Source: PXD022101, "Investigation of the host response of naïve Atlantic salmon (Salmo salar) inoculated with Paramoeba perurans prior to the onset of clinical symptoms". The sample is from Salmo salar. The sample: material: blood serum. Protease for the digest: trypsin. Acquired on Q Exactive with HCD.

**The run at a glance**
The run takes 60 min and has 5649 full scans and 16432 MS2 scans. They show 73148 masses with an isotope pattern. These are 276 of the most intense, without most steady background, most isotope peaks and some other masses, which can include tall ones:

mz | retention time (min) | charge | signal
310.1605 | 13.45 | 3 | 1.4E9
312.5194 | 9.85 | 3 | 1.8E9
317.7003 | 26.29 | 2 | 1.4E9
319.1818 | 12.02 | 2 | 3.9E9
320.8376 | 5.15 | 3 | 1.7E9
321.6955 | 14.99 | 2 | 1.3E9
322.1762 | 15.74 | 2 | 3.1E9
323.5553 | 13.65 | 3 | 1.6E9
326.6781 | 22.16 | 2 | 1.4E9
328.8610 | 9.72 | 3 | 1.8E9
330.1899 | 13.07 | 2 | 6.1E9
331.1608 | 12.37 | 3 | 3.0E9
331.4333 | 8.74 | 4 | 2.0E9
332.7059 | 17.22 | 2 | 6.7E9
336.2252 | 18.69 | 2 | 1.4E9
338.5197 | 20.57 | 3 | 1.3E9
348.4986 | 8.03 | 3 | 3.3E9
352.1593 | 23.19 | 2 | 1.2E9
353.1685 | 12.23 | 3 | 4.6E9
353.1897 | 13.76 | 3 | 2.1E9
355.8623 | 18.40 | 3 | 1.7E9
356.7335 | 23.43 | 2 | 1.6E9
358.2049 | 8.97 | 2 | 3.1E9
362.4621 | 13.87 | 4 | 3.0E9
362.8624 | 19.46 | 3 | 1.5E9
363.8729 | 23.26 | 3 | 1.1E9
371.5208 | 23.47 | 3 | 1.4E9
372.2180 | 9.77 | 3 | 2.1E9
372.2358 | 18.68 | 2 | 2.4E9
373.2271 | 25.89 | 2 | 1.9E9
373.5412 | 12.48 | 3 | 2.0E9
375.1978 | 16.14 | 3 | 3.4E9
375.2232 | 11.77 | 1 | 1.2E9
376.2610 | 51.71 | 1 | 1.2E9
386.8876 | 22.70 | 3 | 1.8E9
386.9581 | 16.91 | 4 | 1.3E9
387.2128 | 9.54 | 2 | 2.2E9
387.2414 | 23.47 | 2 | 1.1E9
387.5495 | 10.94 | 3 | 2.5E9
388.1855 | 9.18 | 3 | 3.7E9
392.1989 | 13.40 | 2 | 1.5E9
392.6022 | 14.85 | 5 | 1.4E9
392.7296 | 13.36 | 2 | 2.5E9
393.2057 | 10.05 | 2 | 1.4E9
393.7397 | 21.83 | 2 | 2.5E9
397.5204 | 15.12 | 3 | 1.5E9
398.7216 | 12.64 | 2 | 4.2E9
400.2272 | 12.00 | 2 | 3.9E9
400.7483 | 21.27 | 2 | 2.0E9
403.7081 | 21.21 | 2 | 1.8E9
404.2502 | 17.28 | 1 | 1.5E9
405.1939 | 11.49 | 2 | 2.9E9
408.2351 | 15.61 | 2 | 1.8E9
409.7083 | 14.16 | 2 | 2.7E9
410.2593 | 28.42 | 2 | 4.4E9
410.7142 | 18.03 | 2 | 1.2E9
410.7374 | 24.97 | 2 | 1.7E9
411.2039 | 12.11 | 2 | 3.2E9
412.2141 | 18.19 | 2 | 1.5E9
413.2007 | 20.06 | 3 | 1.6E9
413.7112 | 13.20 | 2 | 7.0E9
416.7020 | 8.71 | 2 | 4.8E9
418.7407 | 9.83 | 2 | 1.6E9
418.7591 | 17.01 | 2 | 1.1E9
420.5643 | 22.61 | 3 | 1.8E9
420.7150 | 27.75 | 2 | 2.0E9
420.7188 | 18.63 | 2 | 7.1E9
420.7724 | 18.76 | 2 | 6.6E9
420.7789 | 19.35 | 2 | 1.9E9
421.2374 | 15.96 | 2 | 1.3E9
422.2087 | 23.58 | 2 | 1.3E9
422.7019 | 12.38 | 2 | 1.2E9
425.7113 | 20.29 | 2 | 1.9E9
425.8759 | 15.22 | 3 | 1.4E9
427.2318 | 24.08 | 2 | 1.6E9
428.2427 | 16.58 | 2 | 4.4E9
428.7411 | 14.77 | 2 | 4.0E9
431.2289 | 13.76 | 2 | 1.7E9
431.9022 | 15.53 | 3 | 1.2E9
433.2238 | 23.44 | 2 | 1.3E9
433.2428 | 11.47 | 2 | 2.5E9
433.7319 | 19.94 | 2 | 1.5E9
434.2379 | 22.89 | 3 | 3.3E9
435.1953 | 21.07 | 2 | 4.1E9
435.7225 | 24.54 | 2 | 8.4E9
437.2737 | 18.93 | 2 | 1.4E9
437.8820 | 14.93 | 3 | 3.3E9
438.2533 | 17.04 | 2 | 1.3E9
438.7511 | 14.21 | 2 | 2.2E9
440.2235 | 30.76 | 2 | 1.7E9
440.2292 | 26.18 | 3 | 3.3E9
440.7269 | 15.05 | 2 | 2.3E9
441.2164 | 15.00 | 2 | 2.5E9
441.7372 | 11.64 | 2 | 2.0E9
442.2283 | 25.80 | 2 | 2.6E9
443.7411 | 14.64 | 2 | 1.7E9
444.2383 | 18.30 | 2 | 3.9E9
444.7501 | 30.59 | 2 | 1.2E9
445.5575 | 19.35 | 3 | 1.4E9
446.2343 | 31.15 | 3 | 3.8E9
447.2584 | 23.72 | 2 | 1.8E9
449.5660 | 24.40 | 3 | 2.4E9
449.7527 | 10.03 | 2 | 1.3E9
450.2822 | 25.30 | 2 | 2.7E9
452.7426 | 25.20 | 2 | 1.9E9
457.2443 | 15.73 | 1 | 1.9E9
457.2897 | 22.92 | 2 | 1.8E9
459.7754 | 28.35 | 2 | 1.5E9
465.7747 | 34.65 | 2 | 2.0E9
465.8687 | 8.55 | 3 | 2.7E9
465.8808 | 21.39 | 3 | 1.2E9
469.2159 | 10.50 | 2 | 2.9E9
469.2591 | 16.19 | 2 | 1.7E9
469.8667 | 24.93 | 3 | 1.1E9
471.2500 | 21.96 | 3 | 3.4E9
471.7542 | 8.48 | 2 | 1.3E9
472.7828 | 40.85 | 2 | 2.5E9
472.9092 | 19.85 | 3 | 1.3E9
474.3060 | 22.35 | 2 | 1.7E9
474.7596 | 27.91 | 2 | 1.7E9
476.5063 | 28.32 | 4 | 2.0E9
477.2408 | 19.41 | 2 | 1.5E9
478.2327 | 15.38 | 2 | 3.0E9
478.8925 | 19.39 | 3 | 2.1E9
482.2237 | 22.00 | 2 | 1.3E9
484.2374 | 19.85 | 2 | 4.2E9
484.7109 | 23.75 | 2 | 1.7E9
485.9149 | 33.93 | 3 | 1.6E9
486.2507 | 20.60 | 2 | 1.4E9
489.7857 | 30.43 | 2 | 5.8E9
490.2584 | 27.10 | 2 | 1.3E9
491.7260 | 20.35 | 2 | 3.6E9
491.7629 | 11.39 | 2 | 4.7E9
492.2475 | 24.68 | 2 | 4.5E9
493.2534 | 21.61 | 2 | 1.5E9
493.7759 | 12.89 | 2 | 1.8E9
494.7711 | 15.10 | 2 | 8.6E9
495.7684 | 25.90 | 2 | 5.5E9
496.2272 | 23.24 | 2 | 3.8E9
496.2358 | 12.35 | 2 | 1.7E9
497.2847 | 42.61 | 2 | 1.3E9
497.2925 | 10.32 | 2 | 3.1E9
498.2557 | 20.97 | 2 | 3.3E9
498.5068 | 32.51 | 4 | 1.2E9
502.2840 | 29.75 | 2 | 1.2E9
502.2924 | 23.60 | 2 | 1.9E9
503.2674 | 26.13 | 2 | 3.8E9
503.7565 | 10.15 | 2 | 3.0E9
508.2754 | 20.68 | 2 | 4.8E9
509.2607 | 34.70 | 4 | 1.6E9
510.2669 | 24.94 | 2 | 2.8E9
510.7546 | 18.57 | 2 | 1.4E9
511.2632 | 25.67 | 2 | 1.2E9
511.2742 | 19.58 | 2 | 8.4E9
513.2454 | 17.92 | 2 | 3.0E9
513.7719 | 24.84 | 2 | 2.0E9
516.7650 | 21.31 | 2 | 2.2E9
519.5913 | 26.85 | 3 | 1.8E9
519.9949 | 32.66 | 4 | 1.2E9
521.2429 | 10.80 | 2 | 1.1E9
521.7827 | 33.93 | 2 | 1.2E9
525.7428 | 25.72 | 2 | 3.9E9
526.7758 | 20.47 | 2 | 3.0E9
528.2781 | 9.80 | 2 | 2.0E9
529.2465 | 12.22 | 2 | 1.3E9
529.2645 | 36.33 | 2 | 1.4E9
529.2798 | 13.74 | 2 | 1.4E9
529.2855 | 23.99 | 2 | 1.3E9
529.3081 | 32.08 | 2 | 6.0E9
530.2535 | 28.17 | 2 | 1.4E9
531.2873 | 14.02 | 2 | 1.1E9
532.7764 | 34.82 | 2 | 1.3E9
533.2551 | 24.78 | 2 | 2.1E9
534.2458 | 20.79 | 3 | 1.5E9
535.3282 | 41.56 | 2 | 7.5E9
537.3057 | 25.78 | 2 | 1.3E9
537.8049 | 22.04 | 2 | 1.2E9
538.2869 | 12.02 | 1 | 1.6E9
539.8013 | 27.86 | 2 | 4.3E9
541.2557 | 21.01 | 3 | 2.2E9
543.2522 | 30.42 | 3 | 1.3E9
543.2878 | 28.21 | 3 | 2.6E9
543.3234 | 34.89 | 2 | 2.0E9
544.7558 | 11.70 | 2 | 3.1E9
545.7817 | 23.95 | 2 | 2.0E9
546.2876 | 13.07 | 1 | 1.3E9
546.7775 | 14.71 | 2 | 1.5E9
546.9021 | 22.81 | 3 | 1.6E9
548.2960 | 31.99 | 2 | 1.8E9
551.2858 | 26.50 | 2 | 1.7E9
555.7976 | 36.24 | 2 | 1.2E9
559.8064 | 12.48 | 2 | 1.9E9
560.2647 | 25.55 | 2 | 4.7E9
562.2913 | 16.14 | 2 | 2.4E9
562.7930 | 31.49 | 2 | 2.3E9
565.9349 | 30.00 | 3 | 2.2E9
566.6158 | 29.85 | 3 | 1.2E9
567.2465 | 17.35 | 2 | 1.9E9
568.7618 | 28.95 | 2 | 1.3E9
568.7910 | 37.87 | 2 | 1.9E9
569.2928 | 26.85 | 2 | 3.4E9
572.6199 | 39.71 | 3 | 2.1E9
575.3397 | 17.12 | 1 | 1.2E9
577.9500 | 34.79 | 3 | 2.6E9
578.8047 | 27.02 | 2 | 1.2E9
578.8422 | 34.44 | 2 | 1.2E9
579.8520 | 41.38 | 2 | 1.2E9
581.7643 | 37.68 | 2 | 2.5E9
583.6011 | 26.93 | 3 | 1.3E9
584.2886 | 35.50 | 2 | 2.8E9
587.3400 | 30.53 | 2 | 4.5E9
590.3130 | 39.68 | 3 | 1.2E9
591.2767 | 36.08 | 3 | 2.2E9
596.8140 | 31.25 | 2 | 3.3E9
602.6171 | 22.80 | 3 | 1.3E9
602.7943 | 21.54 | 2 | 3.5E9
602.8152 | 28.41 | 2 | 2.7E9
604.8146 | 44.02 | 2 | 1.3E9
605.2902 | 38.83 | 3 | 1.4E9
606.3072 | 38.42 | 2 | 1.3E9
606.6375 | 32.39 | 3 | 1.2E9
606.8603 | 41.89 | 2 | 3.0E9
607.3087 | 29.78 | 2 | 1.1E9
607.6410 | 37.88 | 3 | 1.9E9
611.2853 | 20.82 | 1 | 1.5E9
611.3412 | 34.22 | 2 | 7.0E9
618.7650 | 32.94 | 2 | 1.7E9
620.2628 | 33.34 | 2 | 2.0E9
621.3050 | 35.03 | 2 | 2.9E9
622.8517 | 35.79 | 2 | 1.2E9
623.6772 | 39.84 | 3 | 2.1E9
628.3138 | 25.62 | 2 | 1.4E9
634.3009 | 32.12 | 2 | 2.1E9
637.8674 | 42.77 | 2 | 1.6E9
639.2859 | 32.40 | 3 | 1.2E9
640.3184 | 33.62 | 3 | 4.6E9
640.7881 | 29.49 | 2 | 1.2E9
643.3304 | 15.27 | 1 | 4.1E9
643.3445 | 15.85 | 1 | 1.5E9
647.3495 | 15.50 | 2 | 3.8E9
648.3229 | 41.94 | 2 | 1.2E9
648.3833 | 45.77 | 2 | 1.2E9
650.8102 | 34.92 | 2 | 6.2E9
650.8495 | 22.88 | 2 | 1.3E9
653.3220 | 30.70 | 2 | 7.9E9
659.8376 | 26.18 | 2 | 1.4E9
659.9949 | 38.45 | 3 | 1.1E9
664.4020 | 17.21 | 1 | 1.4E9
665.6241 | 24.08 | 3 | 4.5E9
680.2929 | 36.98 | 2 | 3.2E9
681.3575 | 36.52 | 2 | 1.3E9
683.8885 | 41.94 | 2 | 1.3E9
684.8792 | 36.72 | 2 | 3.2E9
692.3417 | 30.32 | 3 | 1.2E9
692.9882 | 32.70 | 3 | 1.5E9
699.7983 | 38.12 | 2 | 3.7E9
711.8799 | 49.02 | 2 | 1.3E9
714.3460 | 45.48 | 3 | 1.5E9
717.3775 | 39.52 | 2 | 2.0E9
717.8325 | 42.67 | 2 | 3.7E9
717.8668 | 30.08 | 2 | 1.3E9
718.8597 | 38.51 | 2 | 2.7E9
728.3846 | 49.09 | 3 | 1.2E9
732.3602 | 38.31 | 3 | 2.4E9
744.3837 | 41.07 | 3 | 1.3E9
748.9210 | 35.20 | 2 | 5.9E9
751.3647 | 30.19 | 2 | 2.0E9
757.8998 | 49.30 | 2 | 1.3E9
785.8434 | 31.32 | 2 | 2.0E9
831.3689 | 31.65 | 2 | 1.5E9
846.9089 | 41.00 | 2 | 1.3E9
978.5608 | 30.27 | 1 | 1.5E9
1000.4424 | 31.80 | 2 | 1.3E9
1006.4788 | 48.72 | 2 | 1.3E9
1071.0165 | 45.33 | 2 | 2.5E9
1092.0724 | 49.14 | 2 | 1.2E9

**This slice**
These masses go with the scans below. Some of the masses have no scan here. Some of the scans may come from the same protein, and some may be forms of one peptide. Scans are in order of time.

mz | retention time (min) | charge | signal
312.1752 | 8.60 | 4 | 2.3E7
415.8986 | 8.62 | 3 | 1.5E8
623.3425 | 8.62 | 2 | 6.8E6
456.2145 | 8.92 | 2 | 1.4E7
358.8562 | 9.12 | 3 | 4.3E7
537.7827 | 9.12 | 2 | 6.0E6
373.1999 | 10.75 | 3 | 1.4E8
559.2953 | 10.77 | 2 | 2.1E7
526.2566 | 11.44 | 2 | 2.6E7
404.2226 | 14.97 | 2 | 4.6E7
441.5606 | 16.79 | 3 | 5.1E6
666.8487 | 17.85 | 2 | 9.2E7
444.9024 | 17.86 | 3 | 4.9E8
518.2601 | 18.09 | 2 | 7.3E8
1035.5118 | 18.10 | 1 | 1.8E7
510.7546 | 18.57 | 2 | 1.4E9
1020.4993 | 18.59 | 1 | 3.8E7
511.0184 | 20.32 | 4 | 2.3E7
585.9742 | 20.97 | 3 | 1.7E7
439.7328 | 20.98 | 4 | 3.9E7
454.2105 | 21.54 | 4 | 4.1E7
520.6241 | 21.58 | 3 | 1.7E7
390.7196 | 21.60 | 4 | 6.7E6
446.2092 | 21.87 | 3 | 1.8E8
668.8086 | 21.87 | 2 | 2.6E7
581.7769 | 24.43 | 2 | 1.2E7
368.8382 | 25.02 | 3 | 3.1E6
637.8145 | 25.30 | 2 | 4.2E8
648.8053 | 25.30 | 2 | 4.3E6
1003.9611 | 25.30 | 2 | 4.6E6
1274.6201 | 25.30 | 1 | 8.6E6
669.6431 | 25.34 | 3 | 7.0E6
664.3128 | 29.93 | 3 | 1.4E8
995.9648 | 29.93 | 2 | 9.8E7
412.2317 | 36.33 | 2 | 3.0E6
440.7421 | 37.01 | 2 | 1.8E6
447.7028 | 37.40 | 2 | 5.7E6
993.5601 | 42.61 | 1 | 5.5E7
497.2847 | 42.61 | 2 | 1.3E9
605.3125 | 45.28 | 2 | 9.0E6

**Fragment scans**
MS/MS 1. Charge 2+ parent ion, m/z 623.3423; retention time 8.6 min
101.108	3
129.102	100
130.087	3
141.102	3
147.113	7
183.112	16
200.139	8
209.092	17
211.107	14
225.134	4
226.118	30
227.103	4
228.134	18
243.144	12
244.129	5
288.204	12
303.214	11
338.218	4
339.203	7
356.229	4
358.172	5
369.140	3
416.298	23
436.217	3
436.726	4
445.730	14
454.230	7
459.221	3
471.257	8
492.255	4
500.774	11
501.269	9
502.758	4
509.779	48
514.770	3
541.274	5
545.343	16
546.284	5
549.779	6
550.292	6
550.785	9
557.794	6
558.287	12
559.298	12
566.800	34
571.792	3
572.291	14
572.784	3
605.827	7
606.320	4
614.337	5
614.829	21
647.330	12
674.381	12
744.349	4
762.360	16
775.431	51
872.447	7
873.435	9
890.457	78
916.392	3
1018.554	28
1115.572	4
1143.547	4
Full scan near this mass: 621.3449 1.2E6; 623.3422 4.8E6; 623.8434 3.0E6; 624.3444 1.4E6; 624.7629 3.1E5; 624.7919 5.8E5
Fragment matches: y1 = 147.11; y2 = 303.21; y3 = 416.30; y4 = 545.34; y5 = 674.38; y6 = 775.43; y7 = 890.46; y7²⁺ = 445.73; y8 = 1018.55; y8²⁺ = 509.78; y9²⁺ = 566.80; b2 = 228.13; b3 = 356.23; b4 = 471.26; b9²⁺ = 550.29; y1-H2O = 129.10; y1-NH3 = 130.09; y7-H2O = 872.45; y7-NH3 = 873.44; y7-H2O²⁺ = 436.73; y8-H2O²⁺ = 500.77; y8-NH3²⁺ = 501.27; y9-NH3 = 1115.57; y9-H2O²⁺ = 557.79; y9-NH3²⁺ = 558.29; b2-NH3 = 211.11; b3-H2O = 338.22; b3-NH3 = 339.20; b4-NH3 = 454.23; a2 = 200.14; parent-H2O²⁺ = 614.34; parent-NH3²⁺ = 614.83; internal NK = 243.14; internal KD = 244.13; internal NKD = 358.17; internal NKDT = 459.22; imm. K = 101.11
Interpretation: LNKDTEEIRK, probability 0.99

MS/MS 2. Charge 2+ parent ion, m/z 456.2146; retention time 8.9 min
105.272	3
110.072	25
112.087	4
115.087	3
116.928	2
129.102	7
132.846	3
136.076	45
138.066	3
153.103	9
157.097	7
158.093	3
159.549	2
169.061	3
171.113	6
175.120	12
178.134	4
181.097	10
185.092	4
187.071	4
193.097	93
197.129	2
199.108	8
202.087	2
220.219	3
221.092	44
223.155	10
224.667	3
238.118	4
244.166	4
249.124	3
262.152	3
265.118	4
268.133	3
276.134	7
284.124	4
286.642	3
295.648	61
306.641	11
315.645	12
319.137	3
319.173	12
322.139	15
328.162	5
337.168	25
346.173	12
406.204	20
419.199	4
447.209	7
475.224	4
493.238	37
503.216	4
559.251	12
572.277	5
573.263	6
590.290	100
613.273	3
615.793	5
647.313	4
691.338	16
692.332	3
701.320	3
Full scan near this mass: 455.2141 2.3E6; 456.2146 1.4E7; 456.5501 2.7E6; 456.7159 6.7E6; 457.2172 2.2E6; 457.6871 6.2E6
Fragment matches: y1 = 175.12; y2 = 262.15; y3 = 319.17; y4 = 406.20; y5 = 493.24; y6 = 590.29; y6²⁺ = 295.65; y7 = 691.34; y7²⁺ = 346.17; b2 = 221.09; b3 = 322.14; b4 = 419.20; y1-NH3 = 158.09; y5-H2O = 475.22; y5-H2O²⁺ = 238.12; y6-H2O = 572.28; y6-NH3 = 573.26; y6-H2O²⁺ = 286.64; y7-H2O²⁺ = 337.17; a2 = 193.10; parent-H2O²⁺ = 447.21; internal PS-CO = 157.10; internal TP-CO = 171.11; internal TP-H2O = 181.10; internal PS = 185.09; internal TP = 199.11; internal YT = 265.12; imm. R-NH3 = 112.09; imm. Y = 136.08
Interpretation: GYTPSSGSR, probability 0.99

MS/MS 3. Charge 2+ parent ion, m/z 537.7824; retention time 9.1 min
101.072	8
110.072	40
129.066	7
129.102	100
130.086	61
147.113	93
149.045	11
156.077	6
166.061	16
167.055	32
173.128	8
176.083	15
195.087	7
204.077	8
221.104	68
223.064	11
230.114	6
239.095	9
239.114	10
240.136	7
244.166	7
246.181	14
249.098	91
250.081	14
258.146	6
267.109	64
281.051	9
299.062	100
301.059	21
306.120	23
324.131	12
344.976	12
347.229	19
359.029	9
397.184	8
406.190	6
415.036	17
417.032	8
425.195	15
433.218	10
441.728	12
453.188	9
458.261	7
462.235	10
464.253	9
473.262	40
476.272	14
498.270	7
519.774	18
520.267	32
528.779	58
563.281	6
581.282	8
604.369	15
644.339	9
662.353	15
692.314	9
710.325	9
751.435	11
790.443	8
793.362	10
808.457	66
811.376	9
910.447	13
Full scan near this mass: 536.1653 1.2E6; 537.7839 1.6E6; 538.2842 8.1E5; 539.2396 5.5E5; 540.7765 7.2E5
Fragment matches: y1 = 147.11; y2 = 246.18; y3 = 347.23; y4 = 476.27; y5 = 604.37; y6 = 751.44; y7 = 808.46; y8²⁺ = 473.26; b2 = 267.11; b3 = 324.13; y1-H2O = 129.10; y1-NH3 = 130.09; y4-H2O = 458.26; y7-H2O = 790.44; y8-H2O²⁺ = 464.25; b2-H2O = 249.10; b3-H2O = 306.12; b4-H2O = 453.19; b5-H2O = 581.28; b6-H2O = 710.33; b7-H2O = 811.38; b7-H2O²⁺ = 406.19; b8-H2O = 910.45; a2 = 239.11; parent-H2O²⁺ = 528.78; internal HG = 195.09; internal KE-H2O = 240.14; internal KE = 258.15; internal GFKE = 462.24; imm. H = 110.07
Interpretation: EHGFKETVK, probability 0.99

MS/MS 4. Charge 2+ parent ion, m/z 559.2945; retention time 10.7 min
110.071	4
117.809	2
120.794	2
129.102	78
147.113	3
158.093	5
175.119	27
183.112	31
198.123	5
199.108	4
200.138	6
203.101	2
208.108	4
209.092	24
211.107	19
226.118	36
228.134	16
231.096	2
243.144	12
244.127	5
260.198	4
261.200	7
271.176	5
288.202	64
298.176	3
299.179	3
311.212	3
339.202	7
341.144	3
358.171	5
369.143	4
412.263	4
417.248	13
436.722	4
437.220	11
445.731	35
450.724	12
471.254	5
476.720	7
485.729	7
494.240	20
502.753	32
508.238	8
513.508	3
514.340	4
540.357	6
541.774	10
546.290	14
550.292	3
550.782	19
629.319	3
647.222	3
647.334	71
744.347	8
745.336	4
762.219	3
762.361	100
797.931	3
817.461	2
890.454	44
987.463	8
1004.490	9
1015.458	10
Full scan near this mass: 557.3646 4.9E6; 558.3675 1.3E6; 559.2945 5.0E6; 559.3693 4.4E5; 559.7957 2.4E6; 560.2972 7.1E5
Against scan 1, this peptide measures about 128.10 Da lighter. Recurring here: scan 1's b2 and b4. Moved by the same mass: scan 1's y2 to 175.12 (y1 here), y3 to 288.20 (y2 here), y4 to 417.25 (y3 here), y5 to 546.29 (y4 here), y6 to 647.33 (y5 here).
Fragment matches: y1 = 175.12; y2 = 288.20; y3 = 417.25; y4 = 546.29; y5 = 647.33; y6 = 762.36; y7 = 890.45; y7²⁺ = 445.73; y8 = 1004.49; y8²⁺ = 502.75; b2 = 228.13; b4 = 471.25; y1-NH3 = 158.09; y2-NH3 = 271.18; y5-H2O = 629.32; y6-H2O = 744.35; y6-NH3 = 745.34; y7-H2O²⁺ = 436.72; y7-NH3²⁺ = 437.22; y8-NH3 = 987.46; y8-NH3²⁺ = 494.24; b2-NH3 = 211.11; b3-NH3 = 339.20; a2 = 200.14; parent-H2O²⁺ = 550.29; parent-NH3²⁺ = 550.78; internal TE-CO = 203.10; internal TE = 231.10; internal NK = 243.14; internal KD = 244.13; internal NKD = 358.17
Interpretation: LNKDTEEIR, probability 0.99

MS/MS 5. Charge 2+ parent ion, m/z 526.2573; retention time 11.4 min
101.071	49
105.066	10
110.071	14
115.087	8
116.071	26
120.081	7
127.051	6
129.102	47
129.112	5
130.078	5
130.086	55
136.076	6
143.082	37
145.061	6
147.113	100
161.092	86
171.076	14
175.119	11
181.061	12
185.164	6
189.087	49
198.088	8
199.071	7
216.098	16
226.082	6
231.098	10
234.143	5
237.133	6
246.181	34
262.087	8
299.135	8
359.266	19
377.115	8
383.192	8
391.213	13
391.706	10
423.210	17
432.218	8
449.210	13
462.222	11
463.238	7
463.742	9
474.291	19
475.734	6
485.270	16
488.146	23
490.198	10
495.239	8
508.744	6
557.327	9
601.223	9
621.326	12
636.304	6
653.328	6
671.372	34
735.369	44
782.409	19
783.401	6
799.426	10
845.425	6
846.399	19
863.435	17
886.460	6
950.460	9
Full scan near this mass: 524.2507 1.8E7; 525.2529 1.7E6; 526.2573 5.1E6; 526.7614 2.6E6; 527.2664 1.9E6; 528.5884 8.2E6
Fragment matches: y1 = 147.11; y2 = 246.18; y3 = 359.27; y4 = 474.29; y5 = 621.33; y6 = 735.37; y7 = 863.44; y7²⁺ = 432.22; y8 = 950.46; y8²⁺ = 475.73; b2 = 189.09; y1-H2O = 129.10; y1-NH3 = 130.09; y5-CH4SO = 557.33; y6-CH4SO = 671.37; y7-CH4SO = 799.43; y7-H2O = 845.43; y7-NH3 = 846.40; y7-H2O²⁺ = 423.21; y8-CH4SO = 886.46; b2-H2O = 171.08; b3-H2O = 299.14; a2 = 161.09; internal SQ-H2O = 198.09; internal SQ = 216.10; internal NM[Oxidation] = 262.09; internal NM[Oxidation]D = 377.12; internal NM[Oxidation]DL = 490.20; imm. Q = 101.07
Interpretation: TSQNM[Oxidation]DLVK, probability 0.99

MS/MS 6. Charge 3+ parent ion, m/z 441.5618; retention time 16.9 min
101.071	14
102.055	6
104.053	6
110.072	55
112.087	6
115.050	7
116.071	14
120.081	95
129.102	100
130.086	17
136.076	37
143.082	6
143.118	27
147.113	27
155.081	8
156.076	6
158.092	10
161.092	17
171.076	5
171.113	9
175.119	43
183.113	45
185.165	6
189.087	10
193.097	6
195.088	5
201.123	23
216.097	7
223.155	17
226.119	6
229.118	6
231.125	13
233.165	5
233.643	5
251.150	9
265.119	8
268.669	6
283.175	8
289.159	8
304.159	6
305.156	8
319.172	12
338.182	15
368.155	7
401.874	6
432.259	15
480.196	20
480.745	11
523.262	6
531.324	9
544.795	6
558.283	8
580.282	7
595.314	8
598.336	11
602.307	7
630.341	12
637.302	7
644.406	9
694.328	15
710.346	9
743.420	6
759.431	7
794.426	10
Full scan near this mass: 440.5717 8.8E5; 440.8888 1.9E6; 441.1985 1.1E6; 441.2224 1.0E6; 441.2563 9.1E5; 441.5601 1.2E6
Fragment matches: y1 = 175.12; y2 = 304.16; y3 = 432.26; y4 = 531.32; y5 = 644.41; y6 = 759.43; b2 = 189.09; y1-NH3 = 158.09; y9-NH3²⁺ = 558.28; b2-H2O = 171.08; a2 = 161.09; imm. Q = 101.07; imm. E = 102.06; imm. M = 104.05; imm. R-NH3 = 112.09
Interpretation: TSQNMDLVKER isolated at M+2, probability 0.98

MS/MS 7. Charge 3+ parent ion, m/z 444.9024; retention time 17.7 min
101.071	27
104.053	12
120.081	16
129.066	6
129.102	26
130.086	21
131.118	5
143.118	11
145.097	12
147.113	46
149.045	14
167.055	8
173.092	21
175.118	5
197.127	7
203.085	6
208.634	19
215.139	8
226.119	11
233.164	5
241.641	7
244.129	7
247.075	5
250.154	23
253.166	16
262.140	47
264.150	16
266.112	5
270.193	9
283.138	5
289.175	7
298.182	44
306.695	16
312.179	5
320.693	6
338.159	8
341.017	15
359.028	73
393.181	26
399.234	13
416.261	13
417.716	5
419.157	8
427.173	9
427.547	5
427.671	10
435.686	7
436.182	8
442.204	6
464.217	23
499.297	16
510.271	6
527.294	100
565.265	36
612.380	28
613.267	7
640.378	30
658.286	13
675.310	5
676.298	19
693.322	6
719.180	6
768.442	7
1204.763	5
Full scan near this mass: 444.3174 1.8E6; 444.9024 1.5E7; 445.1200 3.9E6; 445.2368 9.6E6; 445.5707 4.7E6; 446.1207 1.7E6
Fragment matches: y1 = 147.11; y2 = 262.14; y3 = 393.18; y4 = 464.22; y5 = 565.27; y5²⁺ = 283.14; y6 = 693.32; b2 = 270.19; b3 = 399.23; b4 = 527.29; b4²⁺ = 264.15; b5 = 640.38; b5²⁺ = 320.69; b6 = 768.44; y1-H2O = 129.10; y1-NH3 = 130.09; y2-H2O = 244.13; y6-H2O = 675.31; y6-NH3 = 676.30; y6-H2O²⁺ = 338.16; b2-NH3 = 253.17; b4-NH3 = 510.27; b5-NH3²⁺ = 312.18; a4 = 499.30; a5 = 612.38; internal TA-CO = 145.10; internal TA = 173.09; internal AM = 203.09; internal MD = 247.08; internal TAMD = 419.16; imm. Q = 101.07; imm. M = 104.05
Interpretation: IREQLQTAMDK, probability 0.99

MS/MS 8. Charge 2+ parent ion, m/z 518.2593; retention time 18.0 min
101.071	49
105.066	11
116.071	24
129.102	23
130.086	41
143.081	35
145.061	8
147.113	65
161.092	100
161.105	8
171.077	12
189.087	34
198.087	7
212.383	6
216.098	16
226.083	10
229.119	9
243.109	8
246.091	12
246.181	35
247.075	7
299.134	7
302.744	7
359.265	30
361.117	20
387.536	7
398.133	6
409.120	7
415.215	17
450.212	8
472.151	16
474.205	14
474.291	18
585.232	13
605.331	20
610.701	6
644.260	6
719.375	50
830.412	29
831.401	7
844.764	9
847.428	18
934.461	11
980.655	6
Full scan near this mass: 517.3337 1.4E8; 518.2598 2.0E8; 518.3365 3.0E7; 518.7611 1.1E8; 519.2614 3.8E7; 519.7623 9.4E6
Compared with scan 5, the neutral mass is about 16.00 Da lighter. The peaks in common include that scan's b2, y1, y2, y3 and y4. Shifted by that mass: that scan's y5 to 605.33, y6 to 719.38, y7 to 847.43, y8 to 934.46.
Fragment matches: y1 = 147.11; y2 = 246.18; y3 = 359.27; y4 = 474.29; y5 = 605.33; y6 = 719.38; y7 = 847.43; y8 = 934.46; b2 = 189.09; y1-H2O = 129.10; y1-NH3 = 130.09; y7-NH3 = 830.41; y7-H2O²⁺ = 415.22; b2-H2O = 171.08; b3-H2O = 299.13; a2 = 161.09; internal SQ-H2O = 198.09; internal SQ = 216.10; internal DL = 229.12; internal QN = 243.11; internal NM = 246.09; internal MD = 247.08; internal NMD = 361.12; imm. Q = 101.07
Interpretation: TSQNMDLVK, probability 0.99

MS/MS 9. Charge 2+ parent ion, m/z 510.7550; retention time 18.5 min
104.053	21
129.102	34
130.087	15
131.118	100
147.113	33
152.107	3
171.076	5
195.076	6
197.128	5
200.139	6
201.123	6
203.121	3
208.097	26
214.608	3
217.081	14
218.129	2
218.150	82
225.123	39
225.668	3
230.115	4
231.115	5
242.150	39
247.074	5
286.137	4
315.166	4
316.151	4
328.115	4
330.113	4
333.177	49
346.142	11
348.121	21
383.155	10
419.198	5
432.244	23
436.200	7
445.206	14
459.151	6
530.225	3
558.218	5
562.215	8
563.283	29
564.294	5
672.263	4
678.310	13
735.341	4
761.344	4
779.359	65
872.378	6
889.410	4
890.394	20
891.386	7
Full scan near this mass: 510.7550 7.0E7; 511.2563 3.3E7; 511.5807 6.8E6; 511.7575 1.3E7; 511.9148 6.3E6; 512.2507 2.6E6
Fragment matches: y1 = 147.11; y2 = 218.15; y3 = 333.18; y4 = 432.24; y5 = 563.28; y6 = 678.31; y7 = 779.36; b2 = 242.15; y1-H2O = 129.10; y1-NH3 = 130.09; y2-H2O = 200.14; y2-NH3 = 201.12; y3-H2O = 315.17; y3-NH3 = 316.15; y7-H2O = 761.34; y8-H2O = 889.41; y8-NH3 = 890.39; y8-H2O²⁺ = 445.21; b2-NH3 = 225.12; internal MV-CO = 203.12; internal TD = 217.08; internal QT = 230.12; internal MV = 231.12; internal DM = 247.07; internal VDA = 286.14; internal TDM-H2O = 330.11; internal DMV = 346.14; internal TDM = 348.12; imm. M = 104.05
Interpretation: LQTDMVDAK, probability 0.99

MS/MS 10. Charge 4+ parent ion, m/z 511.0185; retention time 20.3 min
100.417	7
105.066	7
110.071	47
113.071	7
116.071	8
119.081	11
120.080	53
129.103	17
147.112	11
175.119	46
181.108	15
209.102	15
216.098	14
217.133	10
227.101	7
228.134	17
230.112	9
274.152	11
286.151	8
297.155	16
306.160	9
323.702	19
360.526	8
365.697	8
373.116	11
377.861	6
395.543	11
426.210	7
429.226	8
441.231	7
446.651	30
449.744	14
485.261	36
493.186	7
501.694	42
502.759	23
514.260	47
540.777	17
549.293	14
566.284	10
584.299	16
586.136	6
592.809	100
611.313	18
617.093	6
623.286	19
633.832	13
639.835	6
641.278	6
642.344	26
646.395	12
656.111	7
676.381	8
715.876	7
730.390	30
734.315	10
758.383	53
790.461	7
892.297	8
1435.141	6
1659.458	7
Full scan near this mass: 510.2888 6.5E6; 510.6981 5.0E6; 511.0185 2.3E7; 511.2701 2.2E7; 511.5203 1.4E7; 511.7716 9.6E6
Fragment matches: y1 = 175.12; y5 = 646.40; y5²⁺ = 323.70; y7²⁺ = 449.74; y8²⁺ = 485.26; y9²⁺ = 549.29; y10²⁺ = 592.81; y10³⁺ = 395.54; y11²⁺ = 642.34; y12²⁺ = 715.88; b2 = 286.15; b4 = 514.26; b5 = 611.31; b5²⁺ = 306.16; b6 = 758.38; b7²⁺ = 429.23; y7-NH3²⁺ = 441.23; y9-NH3²⁺ = 540.78; y10-NH3²⁺ = 584.30; y11-NH3²⁺ = 633.83; b5-H2O²⁺ = 297.16; a6 = 730.39; internal AH-CO = 181.11; internal AH = 209.10; internal SQ = 216.10; internal EP = 227.10; imm. H = 110.07; imm. F = 120.08
Interpretation: ERVEPFVSQAHDTTIRR, probability 0.99

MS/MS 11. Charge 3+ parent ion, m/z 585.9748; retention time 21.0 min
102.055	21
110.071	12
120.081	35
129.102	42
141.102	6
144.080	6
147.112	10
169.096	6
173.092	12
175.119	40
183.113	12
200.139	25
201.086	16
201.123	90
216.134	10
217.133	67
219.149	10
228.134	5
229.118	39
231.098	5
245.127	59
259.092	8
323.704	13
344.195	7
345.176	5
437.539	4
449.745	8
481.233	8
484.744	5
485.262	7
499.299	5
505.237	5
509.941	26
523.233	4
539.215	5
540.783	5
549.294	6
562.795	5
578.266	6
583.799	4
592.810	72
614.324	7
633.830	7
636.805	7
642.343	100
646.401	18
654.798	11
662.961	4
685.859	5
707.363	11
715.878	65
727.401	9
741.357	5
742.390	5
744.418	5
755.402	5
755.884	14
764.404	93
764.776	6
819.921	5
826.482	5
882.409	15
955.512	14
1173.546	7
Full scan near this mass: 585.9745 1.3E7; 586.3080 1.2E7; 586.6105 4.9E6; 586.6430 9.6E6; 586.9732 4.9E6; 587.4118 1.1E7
Against scan 10, the neutral mass is about 285.14 Da lighter. Shared peaks include that scan's y5, y5²⁺, y7²⁺, y8²⁺, y9²⁺, y10²⁺, y11²⁺ and y12²⁺. Shifted by that mass: scan 10's b4 to 229.12 (b2 here).
Fragment matches: y1 = 175.12; y5 = 646.40; y5²⁺ = 323.70; y7²⁺ = 449.75; y8²⁺ = 485.26; y9²⁺ = 549.29; y10²⁺ = 592.81; y11²⁺ = 642.34; y12²⁺ = 715.88; y13²⁺ = 764.40; y13³⁺ = 509.94; b2 = 229.12; y9-NH3²⁺ = 540.78; y10-H2O²⁺ = 583.80; y11-NH3²⁺ = 633.83; y12-NH3²⁺ = 707.36; y13-H2O²⁺ = 755.40; y13-NH3²⁺ = 755.88; y14-H2O²⁺ = 819.92; a2 = 201.12; internal PF-CO = 217.13; internal PF = 245.13; internal PFV = 344.20; imm. E = 102.06; imm. H = 110.07; imm. F = 120.08
Interpretation: VEPFVSQAHDTTIRR, probability 0.99

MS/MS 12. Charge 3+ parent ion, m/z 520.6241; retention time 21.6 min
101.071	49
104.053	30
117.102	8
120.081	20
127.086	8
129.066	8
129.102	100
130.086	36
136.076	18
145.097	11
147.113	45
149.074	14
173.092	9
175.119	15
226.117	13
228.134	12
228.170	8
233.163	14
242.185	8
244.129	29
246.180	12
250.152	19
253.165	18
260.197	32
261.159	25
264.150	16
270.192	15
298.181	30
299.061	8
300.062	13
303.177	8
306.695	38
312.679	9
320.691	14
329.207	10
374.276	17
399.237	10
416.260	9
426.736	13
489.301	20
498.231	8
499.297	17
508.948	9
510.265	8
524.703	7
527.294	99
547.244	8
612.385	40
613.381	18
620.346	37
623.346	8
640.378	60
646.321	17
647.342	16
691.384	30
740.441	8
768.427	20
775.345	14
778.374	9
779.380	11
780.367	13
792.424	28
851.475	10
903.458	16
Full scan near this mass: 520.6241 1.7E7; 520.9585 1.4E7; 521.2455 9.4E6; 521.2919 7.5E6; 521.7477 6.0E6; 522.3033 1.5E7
Relative to scan 7, the neutral mass is about 227.17 Da heavier. The peaks in common include that scan's b2, b3, b4, b4²⁺, b5, b5²⁺, b6 and y1. Moved by the same mass: scan 7's y2 to 489.30 (y4 here), y3 to 620.35 (y5 here), y4 to 691.38 (y6 here), y5 to 792.42 (y7 here).
Fragment matches: y1 = 147.11; y2 = 246.18; y3 = 374.28; y4 = 489.30; y5 = 620.35; y6 = 691.38; y7 = 792.42; b2 = 270.19; b3 = 399.24; b4 = 527.29; b4²⁺ = 264.15; b5 = 640.38; b5²⁺ = 320.69; b6 = 768.43; y1-H2O = 129.10; y1-NH3 = 130.09; y2-H2O = 228.17; y8-NH3 = 903.46; b2-NH3 = 253.17; b2-NH3²⁺ = 127.09; b4-NH3 = 510.27; b5-NH3 = 623.35; b7-H2O = 851.48; b7-NH3²⁺ = 426.74; a4 = 499.30; a5 = 612.39; a6 = 740.44; internal TA-CO = 145.10; internal TA = 173.09; internal DK = 244.13; imm. Q = 101.07; imm. M = 104.05
Interpretation: IREQLQTAMDKVK, probability 0.99

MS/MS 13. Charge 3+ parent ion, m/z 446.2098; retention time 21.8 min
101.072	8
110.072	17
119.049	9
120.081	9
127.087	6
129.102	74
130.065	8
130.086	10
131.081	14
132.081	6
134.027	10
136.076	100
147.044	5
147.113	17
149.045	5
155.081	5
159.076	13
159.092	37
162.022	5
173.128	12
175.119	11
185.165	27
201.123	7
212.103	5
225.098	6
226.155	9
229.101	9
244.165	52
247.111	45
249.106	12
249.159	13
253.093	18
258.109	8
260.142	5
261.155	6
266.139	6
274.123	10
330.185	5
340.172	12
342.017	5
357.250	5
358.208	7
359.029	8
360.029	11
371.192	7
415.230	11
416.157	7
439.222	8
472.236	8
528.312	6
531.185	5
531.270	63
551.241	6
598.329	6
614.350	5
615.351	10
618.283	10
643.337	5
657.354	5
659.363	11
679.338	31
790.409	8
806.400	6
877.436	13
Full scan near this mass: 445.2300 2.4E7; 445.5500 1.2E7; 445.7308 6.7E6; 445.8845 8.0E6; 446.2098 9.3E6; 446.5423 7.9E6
Fragment matches: y1 = 175.12; y4 = 531.27; y4²⁺ = 266.14; y5 = 659.36; y5²⁺ = 330.19; y6 = 790.41; y7 = 877.44; y7²⁺ = 439.22; y10²⁺ = 618.28; b2 = 159.08; a2 = 131.08; imm. W = 159.09
Interpretation: TGDWSMKPVC[Carbamidomethyl]R, probability 0.99

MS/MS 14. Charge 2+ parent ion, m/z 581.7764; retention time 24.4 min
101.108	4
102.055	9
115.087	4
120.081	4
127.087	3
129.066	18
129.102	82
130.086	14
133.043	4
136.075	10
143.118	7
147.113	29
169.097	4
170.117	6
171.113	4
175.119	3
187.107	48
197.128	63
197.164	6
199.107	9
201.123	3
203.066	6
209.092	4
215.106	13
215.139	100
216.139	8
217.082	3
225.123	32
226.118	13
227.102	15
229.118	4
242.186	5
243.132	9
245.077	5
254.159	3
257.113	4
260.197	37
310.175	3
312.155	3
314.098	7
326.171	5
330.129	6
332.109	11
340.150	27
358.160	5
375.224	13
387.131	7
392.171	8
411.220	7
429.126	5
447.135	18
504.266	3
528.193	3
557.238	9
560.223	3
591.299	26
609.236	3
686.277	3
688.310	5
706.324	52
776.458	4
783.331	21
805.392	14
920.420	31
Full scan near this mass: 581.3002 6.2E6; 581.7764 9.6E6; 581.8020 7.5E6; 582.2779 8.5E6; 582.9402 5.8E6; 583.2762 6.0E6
Fragment matches: y1 = 147.11; y2 = 260.20; y3 = 375.22; y4 = 504.27; y5 = 591.30; y6 = 706.32; y7 = 805.39; y8 = 920.42; b2 = 243.13; b3 = 358.16; y1-H2O = 129.10; y1-NH3 = 130.09; y2-H2O = 242.19; y6-H2O = 688.31; b2-H2O = 225.12; b3-H2O = 340.15; a1 = 102.06; a2 = 215.14; internal ID-CO = 201.12; internal DS = 203.07; internal SE = 217.08; internal ID = 229.12; internal ED = 245.08; internal DSE-H2O = 314.10; internal DVD = 330.13; internal DSE = 332.11; internal DSED = 447.14; imm. K = 101.11
Interpretation: EIDVDSEDLK, probability 0.99

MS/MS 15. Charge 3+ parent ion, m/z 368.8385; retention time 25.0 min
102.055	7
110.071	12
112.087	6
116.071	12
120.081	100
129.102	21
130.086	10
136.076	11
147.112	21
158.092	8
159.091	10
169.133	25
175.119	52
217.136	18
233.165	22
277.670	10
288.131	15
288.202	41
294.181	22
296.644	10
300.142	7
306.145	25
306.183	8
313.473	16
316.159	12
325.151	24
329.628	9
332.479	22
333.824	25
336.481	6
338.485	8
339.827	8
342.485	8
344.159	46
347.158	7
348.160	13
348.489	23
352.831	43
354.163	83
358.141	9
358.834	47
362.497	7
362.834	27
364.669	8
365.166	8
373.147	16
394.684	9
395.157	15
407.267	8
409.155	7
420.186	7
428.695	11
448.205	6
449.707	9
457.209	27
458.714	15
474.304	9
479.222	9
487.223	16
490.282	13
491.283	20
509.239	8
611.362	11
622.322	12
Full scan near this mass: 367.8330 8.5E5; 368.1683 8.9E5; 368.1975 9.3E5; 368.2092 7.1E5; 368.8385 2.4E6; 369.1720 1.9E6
Fragment matches: y1 = 175.12; y2 = 288.20; y6²⁺ = 394.68; y7²⁺ = 458.71; y7³⁺ = 306.15; y8²⁺ = 509.24; y8³⁺ = 339.83; y1-NH3 = 158.09; y7-H2O²⁺ = 449.71; parent-H2O³⁺ = 362.83; imm. R-NH3 = 112.09; imm. Y = 136.08
Interpretation: STQYLGELR, carrying a calcium ion in place of two protons (+37.947 Da) at an undetermined site, probability 0.90

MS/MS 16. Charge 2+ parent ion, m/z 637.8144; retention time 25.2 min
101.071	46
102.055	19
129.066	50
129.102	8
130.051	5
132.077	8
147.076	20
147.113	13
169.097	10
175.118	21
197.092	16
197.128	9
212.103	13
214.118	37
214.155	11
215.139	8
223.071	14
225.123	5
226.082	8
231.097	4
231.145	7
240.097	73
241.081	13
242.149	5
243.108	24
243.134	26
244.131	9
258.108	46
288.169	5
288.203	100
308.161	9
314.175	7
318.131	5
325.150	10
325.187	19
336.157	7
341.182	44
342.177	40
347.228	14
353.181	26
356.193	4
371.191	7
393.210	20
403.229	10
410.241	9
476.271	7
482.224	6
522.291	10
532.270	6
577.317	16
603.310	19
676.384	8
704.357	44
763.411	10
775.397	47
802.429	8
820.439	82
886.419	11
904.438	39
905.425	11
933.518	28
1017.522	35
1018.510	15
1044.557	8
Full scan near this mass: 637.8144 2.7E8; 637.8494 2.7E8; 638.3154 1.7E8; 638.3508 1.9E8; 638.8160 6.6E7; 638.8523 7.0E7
Fragment matches: y1 = 175.12; y2 = 288.20; y3 = 403.23; y4 = 532.27; y5 = 603.31; y6 = 704.36; y7 = 775.40; y8 = 904.44; y9 = 1017.52; b2 = 258.11; b3 = 371.19; y8-H2O = 886.42; b2-H2O = 240.10; b2-NH3 = 241.08; b3-H2O = 353.18; b4-H2O = 482.22; a1 = 102.06; internal QL-CO = 214.16; internal LE-CO = 215.14; internal LE-H2O = 225.12; internal QL = 242.15; internal LE = 243.13; internal ATA = 244.13; imm. Q = 101.07
Interpretation: EQLEATAEDLR, probability 0.99
Apparently also in the isolation window: VNQIGSVTESIK [z=2] - y1 = 147.11; b2 = 214.12; b3 = 342.18; y3 = 347.23; y4 = 476.27; y5 = 577.32; y6 = 676.38; y8 = 820.44; y9 = 933.52

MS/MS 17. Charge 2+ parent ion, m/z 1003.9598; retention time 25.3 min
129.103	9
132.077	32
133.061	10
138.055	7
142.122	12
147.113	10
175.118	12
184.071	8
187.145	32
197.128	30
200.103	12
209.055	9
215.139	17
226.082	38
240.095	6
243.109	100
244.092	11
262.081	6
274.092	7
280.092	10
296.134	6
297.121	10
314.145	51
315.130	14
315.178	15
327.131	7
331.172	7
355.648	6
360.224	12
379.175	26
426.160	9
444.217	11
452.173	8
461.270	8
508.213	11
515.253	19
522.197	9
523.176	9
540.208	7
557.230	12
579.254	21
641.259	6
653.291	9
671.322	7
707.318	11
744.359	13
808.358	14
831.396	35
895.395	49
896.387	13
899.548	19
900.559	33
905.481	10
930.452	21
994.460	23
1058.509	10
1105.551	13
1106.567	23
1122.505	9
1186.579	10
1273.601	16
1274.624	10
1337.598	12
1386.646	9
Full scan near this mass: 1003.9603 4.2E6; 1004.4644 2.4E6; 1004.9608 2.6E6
Fragment matches: y1 = 175.12; y3 = 379.18; y4 = 508.21; y5 = 579.25; y6 = 707.32; y7 = 808.36; y8 = 895.40; y9 = 994.46; y12 = 1337.60; b2 = 243.11; b3 = 314.15; b5 = 557.23; y3-CH4SO = 315.18; y4-CH4SO = 444.22; y5-CH4SO = 515.25; y7-CH4SO = 744.36; y8-CH4SO = 831.40; y11-CH4SO = 1186.58; y12-CH4SO = 1273.60; b2-NH3 = 226.08; b3-H2O = 296.13; b3-NH3 = 297.12; b5-NH3 = 540.21; b6-NH3 = 653.29; internal QA = 200.10; internal QD = 244.09; internal AQD = 315.13
Interpretation: NQAQDLSQQVSTQAEGM[Oxidation]R, probability 0.99

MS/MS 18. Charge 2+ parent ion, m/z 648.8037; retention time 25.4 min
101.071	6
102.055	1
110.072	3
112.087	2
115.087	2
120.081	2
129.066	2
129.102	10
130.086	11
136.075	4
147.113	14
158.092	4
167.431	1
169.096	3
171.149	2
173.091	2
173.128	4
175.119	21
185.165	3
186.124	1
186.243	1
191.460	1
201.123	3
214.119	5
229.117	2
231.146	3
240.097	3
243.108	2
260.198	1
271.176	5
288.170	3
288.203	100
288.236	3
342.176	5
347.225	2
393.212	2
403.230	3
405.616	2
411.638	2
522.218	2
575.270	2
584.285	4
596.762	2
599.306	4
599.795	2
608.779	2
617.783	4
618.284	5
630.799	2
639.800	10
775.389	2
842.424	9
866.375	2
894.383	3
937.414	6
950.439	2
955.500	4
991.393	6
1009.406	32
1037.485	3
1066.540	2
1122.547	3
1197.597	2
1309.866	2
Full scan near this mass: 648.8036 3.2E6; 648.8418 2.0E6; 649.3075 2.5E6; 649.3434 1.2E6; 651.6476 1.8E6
Fragment matches: none
Interpretation: no confident match

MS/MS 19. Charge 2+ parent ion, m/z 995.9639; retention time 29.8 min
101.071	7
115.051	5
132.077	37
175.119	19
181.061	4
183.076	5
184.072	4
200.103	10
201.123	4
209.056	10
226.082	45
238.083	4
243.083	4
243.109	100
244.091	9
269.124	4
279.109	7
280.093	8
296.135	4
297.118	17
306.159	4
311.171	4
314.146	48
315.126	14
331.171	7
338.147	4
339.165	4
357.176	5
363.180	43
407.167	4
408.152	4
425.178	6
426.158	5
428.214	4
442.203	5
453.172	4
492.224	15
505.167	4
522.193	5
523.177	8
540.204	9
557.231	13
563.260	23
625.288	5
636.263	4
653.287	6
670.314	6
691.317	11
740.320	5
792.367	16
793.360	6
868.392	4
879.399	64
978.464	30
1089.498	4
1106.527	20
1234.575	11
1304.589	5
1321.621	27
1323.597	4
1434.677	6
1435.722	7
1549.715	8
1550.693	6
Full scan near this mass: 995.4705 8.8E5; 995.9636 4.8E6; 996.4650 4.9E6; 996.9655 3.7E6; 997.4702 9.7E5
Relative to scan 17, the neutral mass is about 15.99 Da lighter. The peaks in common include that scan's b2, b3, b5 and y1. Shifted by that mass: scan 17's y3 to 363.18, y4 to 492.22, y5 to 563.26, y6 to 691.32, y7 to 792.37.
Fragment matches: y1 = 175.12; y2 = 306.16; y3 = 363.18; y4 = 492.22; y5 = 563.26; y6 = 691.32; y7 = 792.37; y8 = 879.40; y9 = 978.46; y10 = 1106.53; y11 = 1234.58; y12 = 1321.62; y14 = 1549.72; b2 = 243.11; b3 = 314.15; b4 = 442.20; b5 = 557.23; b6 = 670.31; y10-NH3 = 1089.50; y12-NH3 = 1304.59; b2-NH3 = 226.08; b3-H2O = 296.14; b3-NH3 = 297.12; b4-NH3 = 425.18; b5-NH3 = 540.20; b6-NH3 = 653.29; b7-NH3 = 740.32; internal QA = 200.10; internal LS = 201.12; internal QD = 244.09; internal QDL = 357.18; internal AQDL = 428.21; imm. Q = 101.07
Interpretation: NQAQDLSQQVSTQAEGMR, probability 0.99

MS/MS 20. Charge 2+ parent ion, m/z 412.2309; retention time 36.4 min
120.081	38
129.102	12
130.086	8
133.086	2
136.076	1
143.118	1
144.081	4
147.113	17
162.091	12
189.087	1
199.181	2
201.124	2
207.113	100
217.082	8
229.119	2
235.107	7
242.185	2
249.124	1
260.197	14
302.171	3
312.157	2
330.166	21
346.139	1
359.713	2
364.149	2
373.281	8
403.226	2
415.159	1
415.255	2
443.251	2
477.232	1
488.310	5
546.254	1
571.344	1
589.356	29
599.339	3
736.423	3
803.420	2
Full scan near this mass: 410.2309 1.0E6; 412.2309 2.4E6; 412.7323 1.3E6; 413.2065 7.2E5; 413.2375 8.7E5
Fragment matches: y1 = 147.11; y2 = 260.20; y3 = 373.28; y4 = 488.31; y5 = 589.36; y6 = 736.42; b2 = 235.11; y1-H2O = 129.10; y1-NH3 = 130.09; y2-H2O = 242.19; y5-H2O = 571.34; y6-H2O²⁺ = 359.71; b5-H2O = 546.25; a2 = 207.11; parent-H2O²⁺ = 403.23; internal TD-CO = 189.09; internal DL-CO = 201.12; internal TD = 217.08; internal DL = 229.12; internal FT = 249.12; internal TDL-H2O = 312.16; internal TDL = 330.17; internal FTD-H2O = 346.14; internal FTD = 364.15; internal TDLL = 443.25; internal FTDL = 477.23; imm. F = 120.08
Interpretation: SFTDLLK, probability 0.99

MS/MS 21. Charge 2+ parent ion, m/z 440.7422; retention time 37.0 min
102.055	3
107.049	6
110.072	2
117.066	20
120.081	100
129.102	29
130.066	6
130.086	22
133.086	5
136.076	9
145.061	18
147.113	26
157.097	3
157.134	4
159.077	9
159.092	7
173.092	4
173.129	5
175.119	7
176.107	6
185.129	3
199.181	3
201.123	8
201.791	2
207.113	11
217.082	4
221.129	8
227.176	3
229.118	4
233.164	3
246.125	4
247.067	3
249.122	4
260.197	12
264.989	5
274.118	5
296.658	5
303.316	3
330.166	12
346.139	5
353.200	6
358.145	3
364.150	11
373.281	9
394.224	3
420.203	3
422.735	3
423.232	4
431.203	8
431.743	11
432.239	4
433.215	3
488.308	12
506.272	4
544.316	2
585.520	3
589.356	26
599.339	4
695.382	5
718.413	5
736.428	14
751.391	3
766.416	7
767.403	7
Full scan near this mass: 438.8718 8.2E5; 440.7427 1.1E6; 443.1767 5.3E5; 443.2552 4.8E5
Relative to scan 20, this peptide measures about 57.02 Da heavier. The peaks in common include that scan's y1, y2, y3, y4, y5 and y6.
Fragment matches: y1 = 147.11; y2 = 260.20; y3 = 373.28; y4 = 488.31; y5 = 589.36; y6 = 736.43; b2 = 145.06; y1-H2O = 129.10; y1-NH3 = 130.09; y6-H2O = 718.41; b3-H2O = 274.12; a2 = 117.07; internal LL-CO = 199.18; internal DL-CO = 201.12; internal TD = 217.08; internal FT-CO = 221.13; internal LL = 227.18; internal DL = 229.12; internal FT = 249.12; internal TDL = 330.17; internal FTD-H2O = 346.14; internal FTD = 364.15; imm. F = 120.08
Interpretation: GSFTDLLK, probability 0.99

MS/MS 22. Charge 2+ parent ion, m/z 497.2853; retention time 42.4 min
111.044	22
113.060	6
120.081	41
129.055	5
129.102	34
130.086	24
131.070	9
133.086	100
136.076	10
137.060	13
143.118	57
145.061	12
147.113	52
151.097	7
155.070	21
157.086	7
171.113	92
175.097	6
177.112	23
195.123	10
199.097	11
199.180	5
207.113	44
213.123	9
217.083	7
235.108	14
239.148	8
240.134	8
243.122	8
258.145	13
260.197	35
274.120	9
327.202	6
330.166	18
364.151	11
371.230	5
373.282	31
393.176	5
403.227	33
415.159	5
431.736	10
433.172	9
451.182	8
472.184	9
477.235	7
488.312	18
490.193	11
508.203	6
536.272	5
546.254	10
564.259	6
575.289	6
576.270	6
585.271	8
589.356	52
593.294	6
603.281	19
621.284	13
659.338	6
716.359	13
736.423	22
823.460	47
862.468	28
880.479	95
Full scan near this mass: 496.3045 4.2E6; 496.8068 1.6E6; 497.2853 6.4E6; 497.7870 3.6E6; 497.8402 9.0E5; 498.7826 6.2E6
Against scan 21, this peptide measures about 113.09 Da heavier. Shared peaks include that scan's y1, y2, y3, y4, y5 and y6. Moved by the same mass: that scan's b2 to 258.15 (b3 here).
Fragment matches: y1 = 147.11; y2 = 260.20; y3 = 373.28; y4 = 488.31; y5 = 589.36; y6 = 736.42; y7 = 823.46; y8 = 880.48; b2 = 171.11; b3 = 258.15; b6 = 621.28; y1-H2O = 129.10; y1-NH3 = 130.09; y7-H2O²⁺ = 403.23; y8-H2O = 862.47; y8-H2O²⁺ = 431.74; b3-H2O = 240.13; b6-H2O = 603.28; b7-H2O = 716.36; a2 = 143.12; a6 = 593.29; internal GS = 145.06; internal SF-CO = 207.11; internal TD = 217.08; internal SF = 235.11; internal TDL = 330.17; internal FTD = 364.15; internal GSFT = 393.18; internal SFTD = 451.18; internal FTDL = 477.24; imm. F = 120.08
Interpretation: LGSFTDLLK, probability 0.99

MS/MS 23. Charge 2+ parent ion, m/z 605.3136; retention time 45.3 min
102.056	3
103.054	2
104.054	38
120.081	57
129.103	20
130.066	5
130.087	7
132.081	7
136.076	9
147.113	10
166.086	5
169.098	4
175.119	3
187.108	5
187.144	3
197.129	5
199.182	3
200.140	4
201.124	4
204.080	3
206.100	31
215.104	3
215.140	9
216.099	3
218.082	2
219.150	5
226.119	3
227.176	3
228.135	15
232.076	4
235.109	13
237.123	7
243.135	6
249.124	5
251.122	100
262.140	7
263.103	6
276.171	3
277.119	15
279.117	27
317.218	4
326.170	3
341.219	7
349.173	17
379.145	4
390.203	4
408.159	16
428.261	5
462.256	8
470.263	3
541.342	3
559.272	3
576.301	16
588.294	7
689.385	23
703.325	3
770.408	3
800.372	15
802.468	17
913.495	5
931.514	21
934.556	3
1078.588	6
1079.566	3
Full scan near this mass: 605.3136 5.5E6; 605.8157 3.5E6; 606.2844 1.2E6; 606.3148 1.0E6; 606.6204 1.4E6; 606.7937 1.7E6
Fragment matches: y1 = 147.11; y2 = 262.14; y3 = 349.17; y4 = 462.26; y5 = 576.30; y6 = 689.39; y7 = 802.47; y8 = 931.51; y9 = 1078.59; b2 = 279.12; b3 = 408.16; y1-H2O = 129.10; y1-NH3 = 130.09; y5-NH3 = 559.27; y8-H2O = 913.50; a2 = 251.12; internal IL-CO = 199.18; internal LN-CO = 200.14; internal LS = 201.12; internal EI-CO = 215.14; internal IL = 227.18; internal LN = 228.14; internal EI = 243.14; internal FE-CO = 249.12; internal FE = 277.12; internal ILN = 341.22; internal FEI = 390.20; internal EILN = 470.26; imm. E = 102.06; imm. M = 104.05; imm. F = 120.08
Interpretation: MFEILNLSDK, probability 0.99

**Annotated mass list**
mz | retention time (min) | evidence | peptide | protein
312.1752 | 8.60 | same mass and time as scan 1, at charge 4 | LNKDTEEIRK | a variant or close relative of apoeb
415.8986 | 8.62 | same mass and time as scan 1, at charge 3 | LNKDTEEIRK | a variant or close relative of apoeb
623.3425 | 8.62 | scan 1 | LNKDTEEIRK | a variant or close relative of apoeb
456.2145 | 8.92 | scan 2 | GYTPSSGSR | APOH
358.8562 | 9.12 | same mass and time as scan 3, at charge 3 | EHGFKETVK | APOH
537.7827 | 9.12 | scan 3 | EHGFKETVK | APOH
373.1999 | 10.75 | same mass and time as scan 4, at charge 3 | LNKDTEEIR | apoeb
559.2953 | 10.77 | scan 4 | LNKDTEEIR | apoeb
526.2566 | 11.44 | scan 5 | TSQNM[Oxidation]DLVK | apoeb
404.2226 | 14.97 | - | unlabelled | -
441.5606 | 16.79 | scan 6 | TSQNMDLVKER isolated at M+2 | apoeb
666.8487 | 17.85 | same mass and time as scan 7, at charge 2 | IREQLQTAMDK | apoeb
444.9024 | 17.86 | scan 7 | IREQLQTAMDK | apoeb
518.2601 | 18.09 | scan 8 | TSQNMDLVK | apoeb
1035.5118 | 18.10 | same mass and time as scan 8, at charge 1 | TSQNMDLVK | apoeb
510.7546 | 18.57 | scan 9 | LQTDMVDAK | apoeb
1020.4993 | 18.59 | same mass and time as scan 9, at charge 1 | LQTDMVDAK | apoeb
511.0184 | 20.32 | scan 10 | ERVEPFVSQAHDTTIRR | apoeb
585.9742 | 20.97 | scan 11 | VEPFVSQAHDTTIRR | apoeb
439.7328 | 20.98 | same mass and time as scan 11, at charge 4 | VEPFVSQAHDTTIRR | apoeb
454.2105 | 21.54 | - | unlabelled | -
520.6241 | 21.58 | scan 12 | IREQLQTAMDKVK | apoeb
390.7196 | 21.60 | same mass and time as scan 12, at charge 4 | IREQLQTAMDKVK | apoeb
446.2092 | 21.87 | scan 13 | TGDWSMKPVC[Carbamidomethyl]R | APOH
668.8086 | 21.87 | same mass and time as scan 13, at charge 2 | TGDWSMKPVC[Carbamidomethyl]R | APOH
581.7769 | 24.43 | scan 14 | EIDVDSEDLK | Kininogen-1 (A0A1S3T6N2)
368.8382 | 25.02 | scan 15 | STQYLGELR with a calcium ion in place of two protons (+37.947 Da); the site is not settled | apoeb
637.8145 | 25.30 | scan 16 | EQLEATAEDLR | apoeb
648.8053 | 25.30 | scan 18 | unlabelled | -
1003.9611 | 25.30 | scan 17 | NQAQDLSQQVSTQAEGM[Oxidation]R | apoeb
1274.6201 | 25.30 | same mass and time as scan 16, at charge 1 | EQLEATAEDLR | apoeb
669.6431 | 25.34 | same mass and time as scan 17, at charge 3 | NQAQDLSQQVSTQAEGM[Oxidation]R | apoeb
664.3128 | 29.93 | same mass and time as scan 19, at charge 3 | NQAQDLSQQVSTQAEGMR | apoeb
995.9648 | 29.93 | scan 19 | NQAQDLSQQVSTQAEGMR | apoeb
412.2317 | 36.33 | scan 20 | SFTDLLK | apoeb
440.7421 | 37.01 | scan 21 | GSFTDLLK | apoeb
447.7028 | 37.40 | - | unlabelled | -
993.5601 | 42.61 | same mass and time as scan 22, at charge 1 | LGSFTDLLK | apoeb
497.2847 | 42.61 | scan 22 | LGSFTDLLK | apoeb
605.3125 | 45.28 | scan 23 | MFEILNLSDK | GSTA

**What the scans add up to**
- Scans 1, 4, 5, 6, 7, 8, 9, 10, 11, 12, 15, 16, 17, 19, 20, 21 and 22: 15 peptides of Apolipoprotein Eb (apoeb, A0A1S3N6Y0) or of its close relatives.
- Scans 2, 3 and 13: 3 peptides of Beta-2-glycoprotein 1 (APOH, C0H7U1). These scans cover residues 56-64, 225-233 and 253-263 of its 350 residues.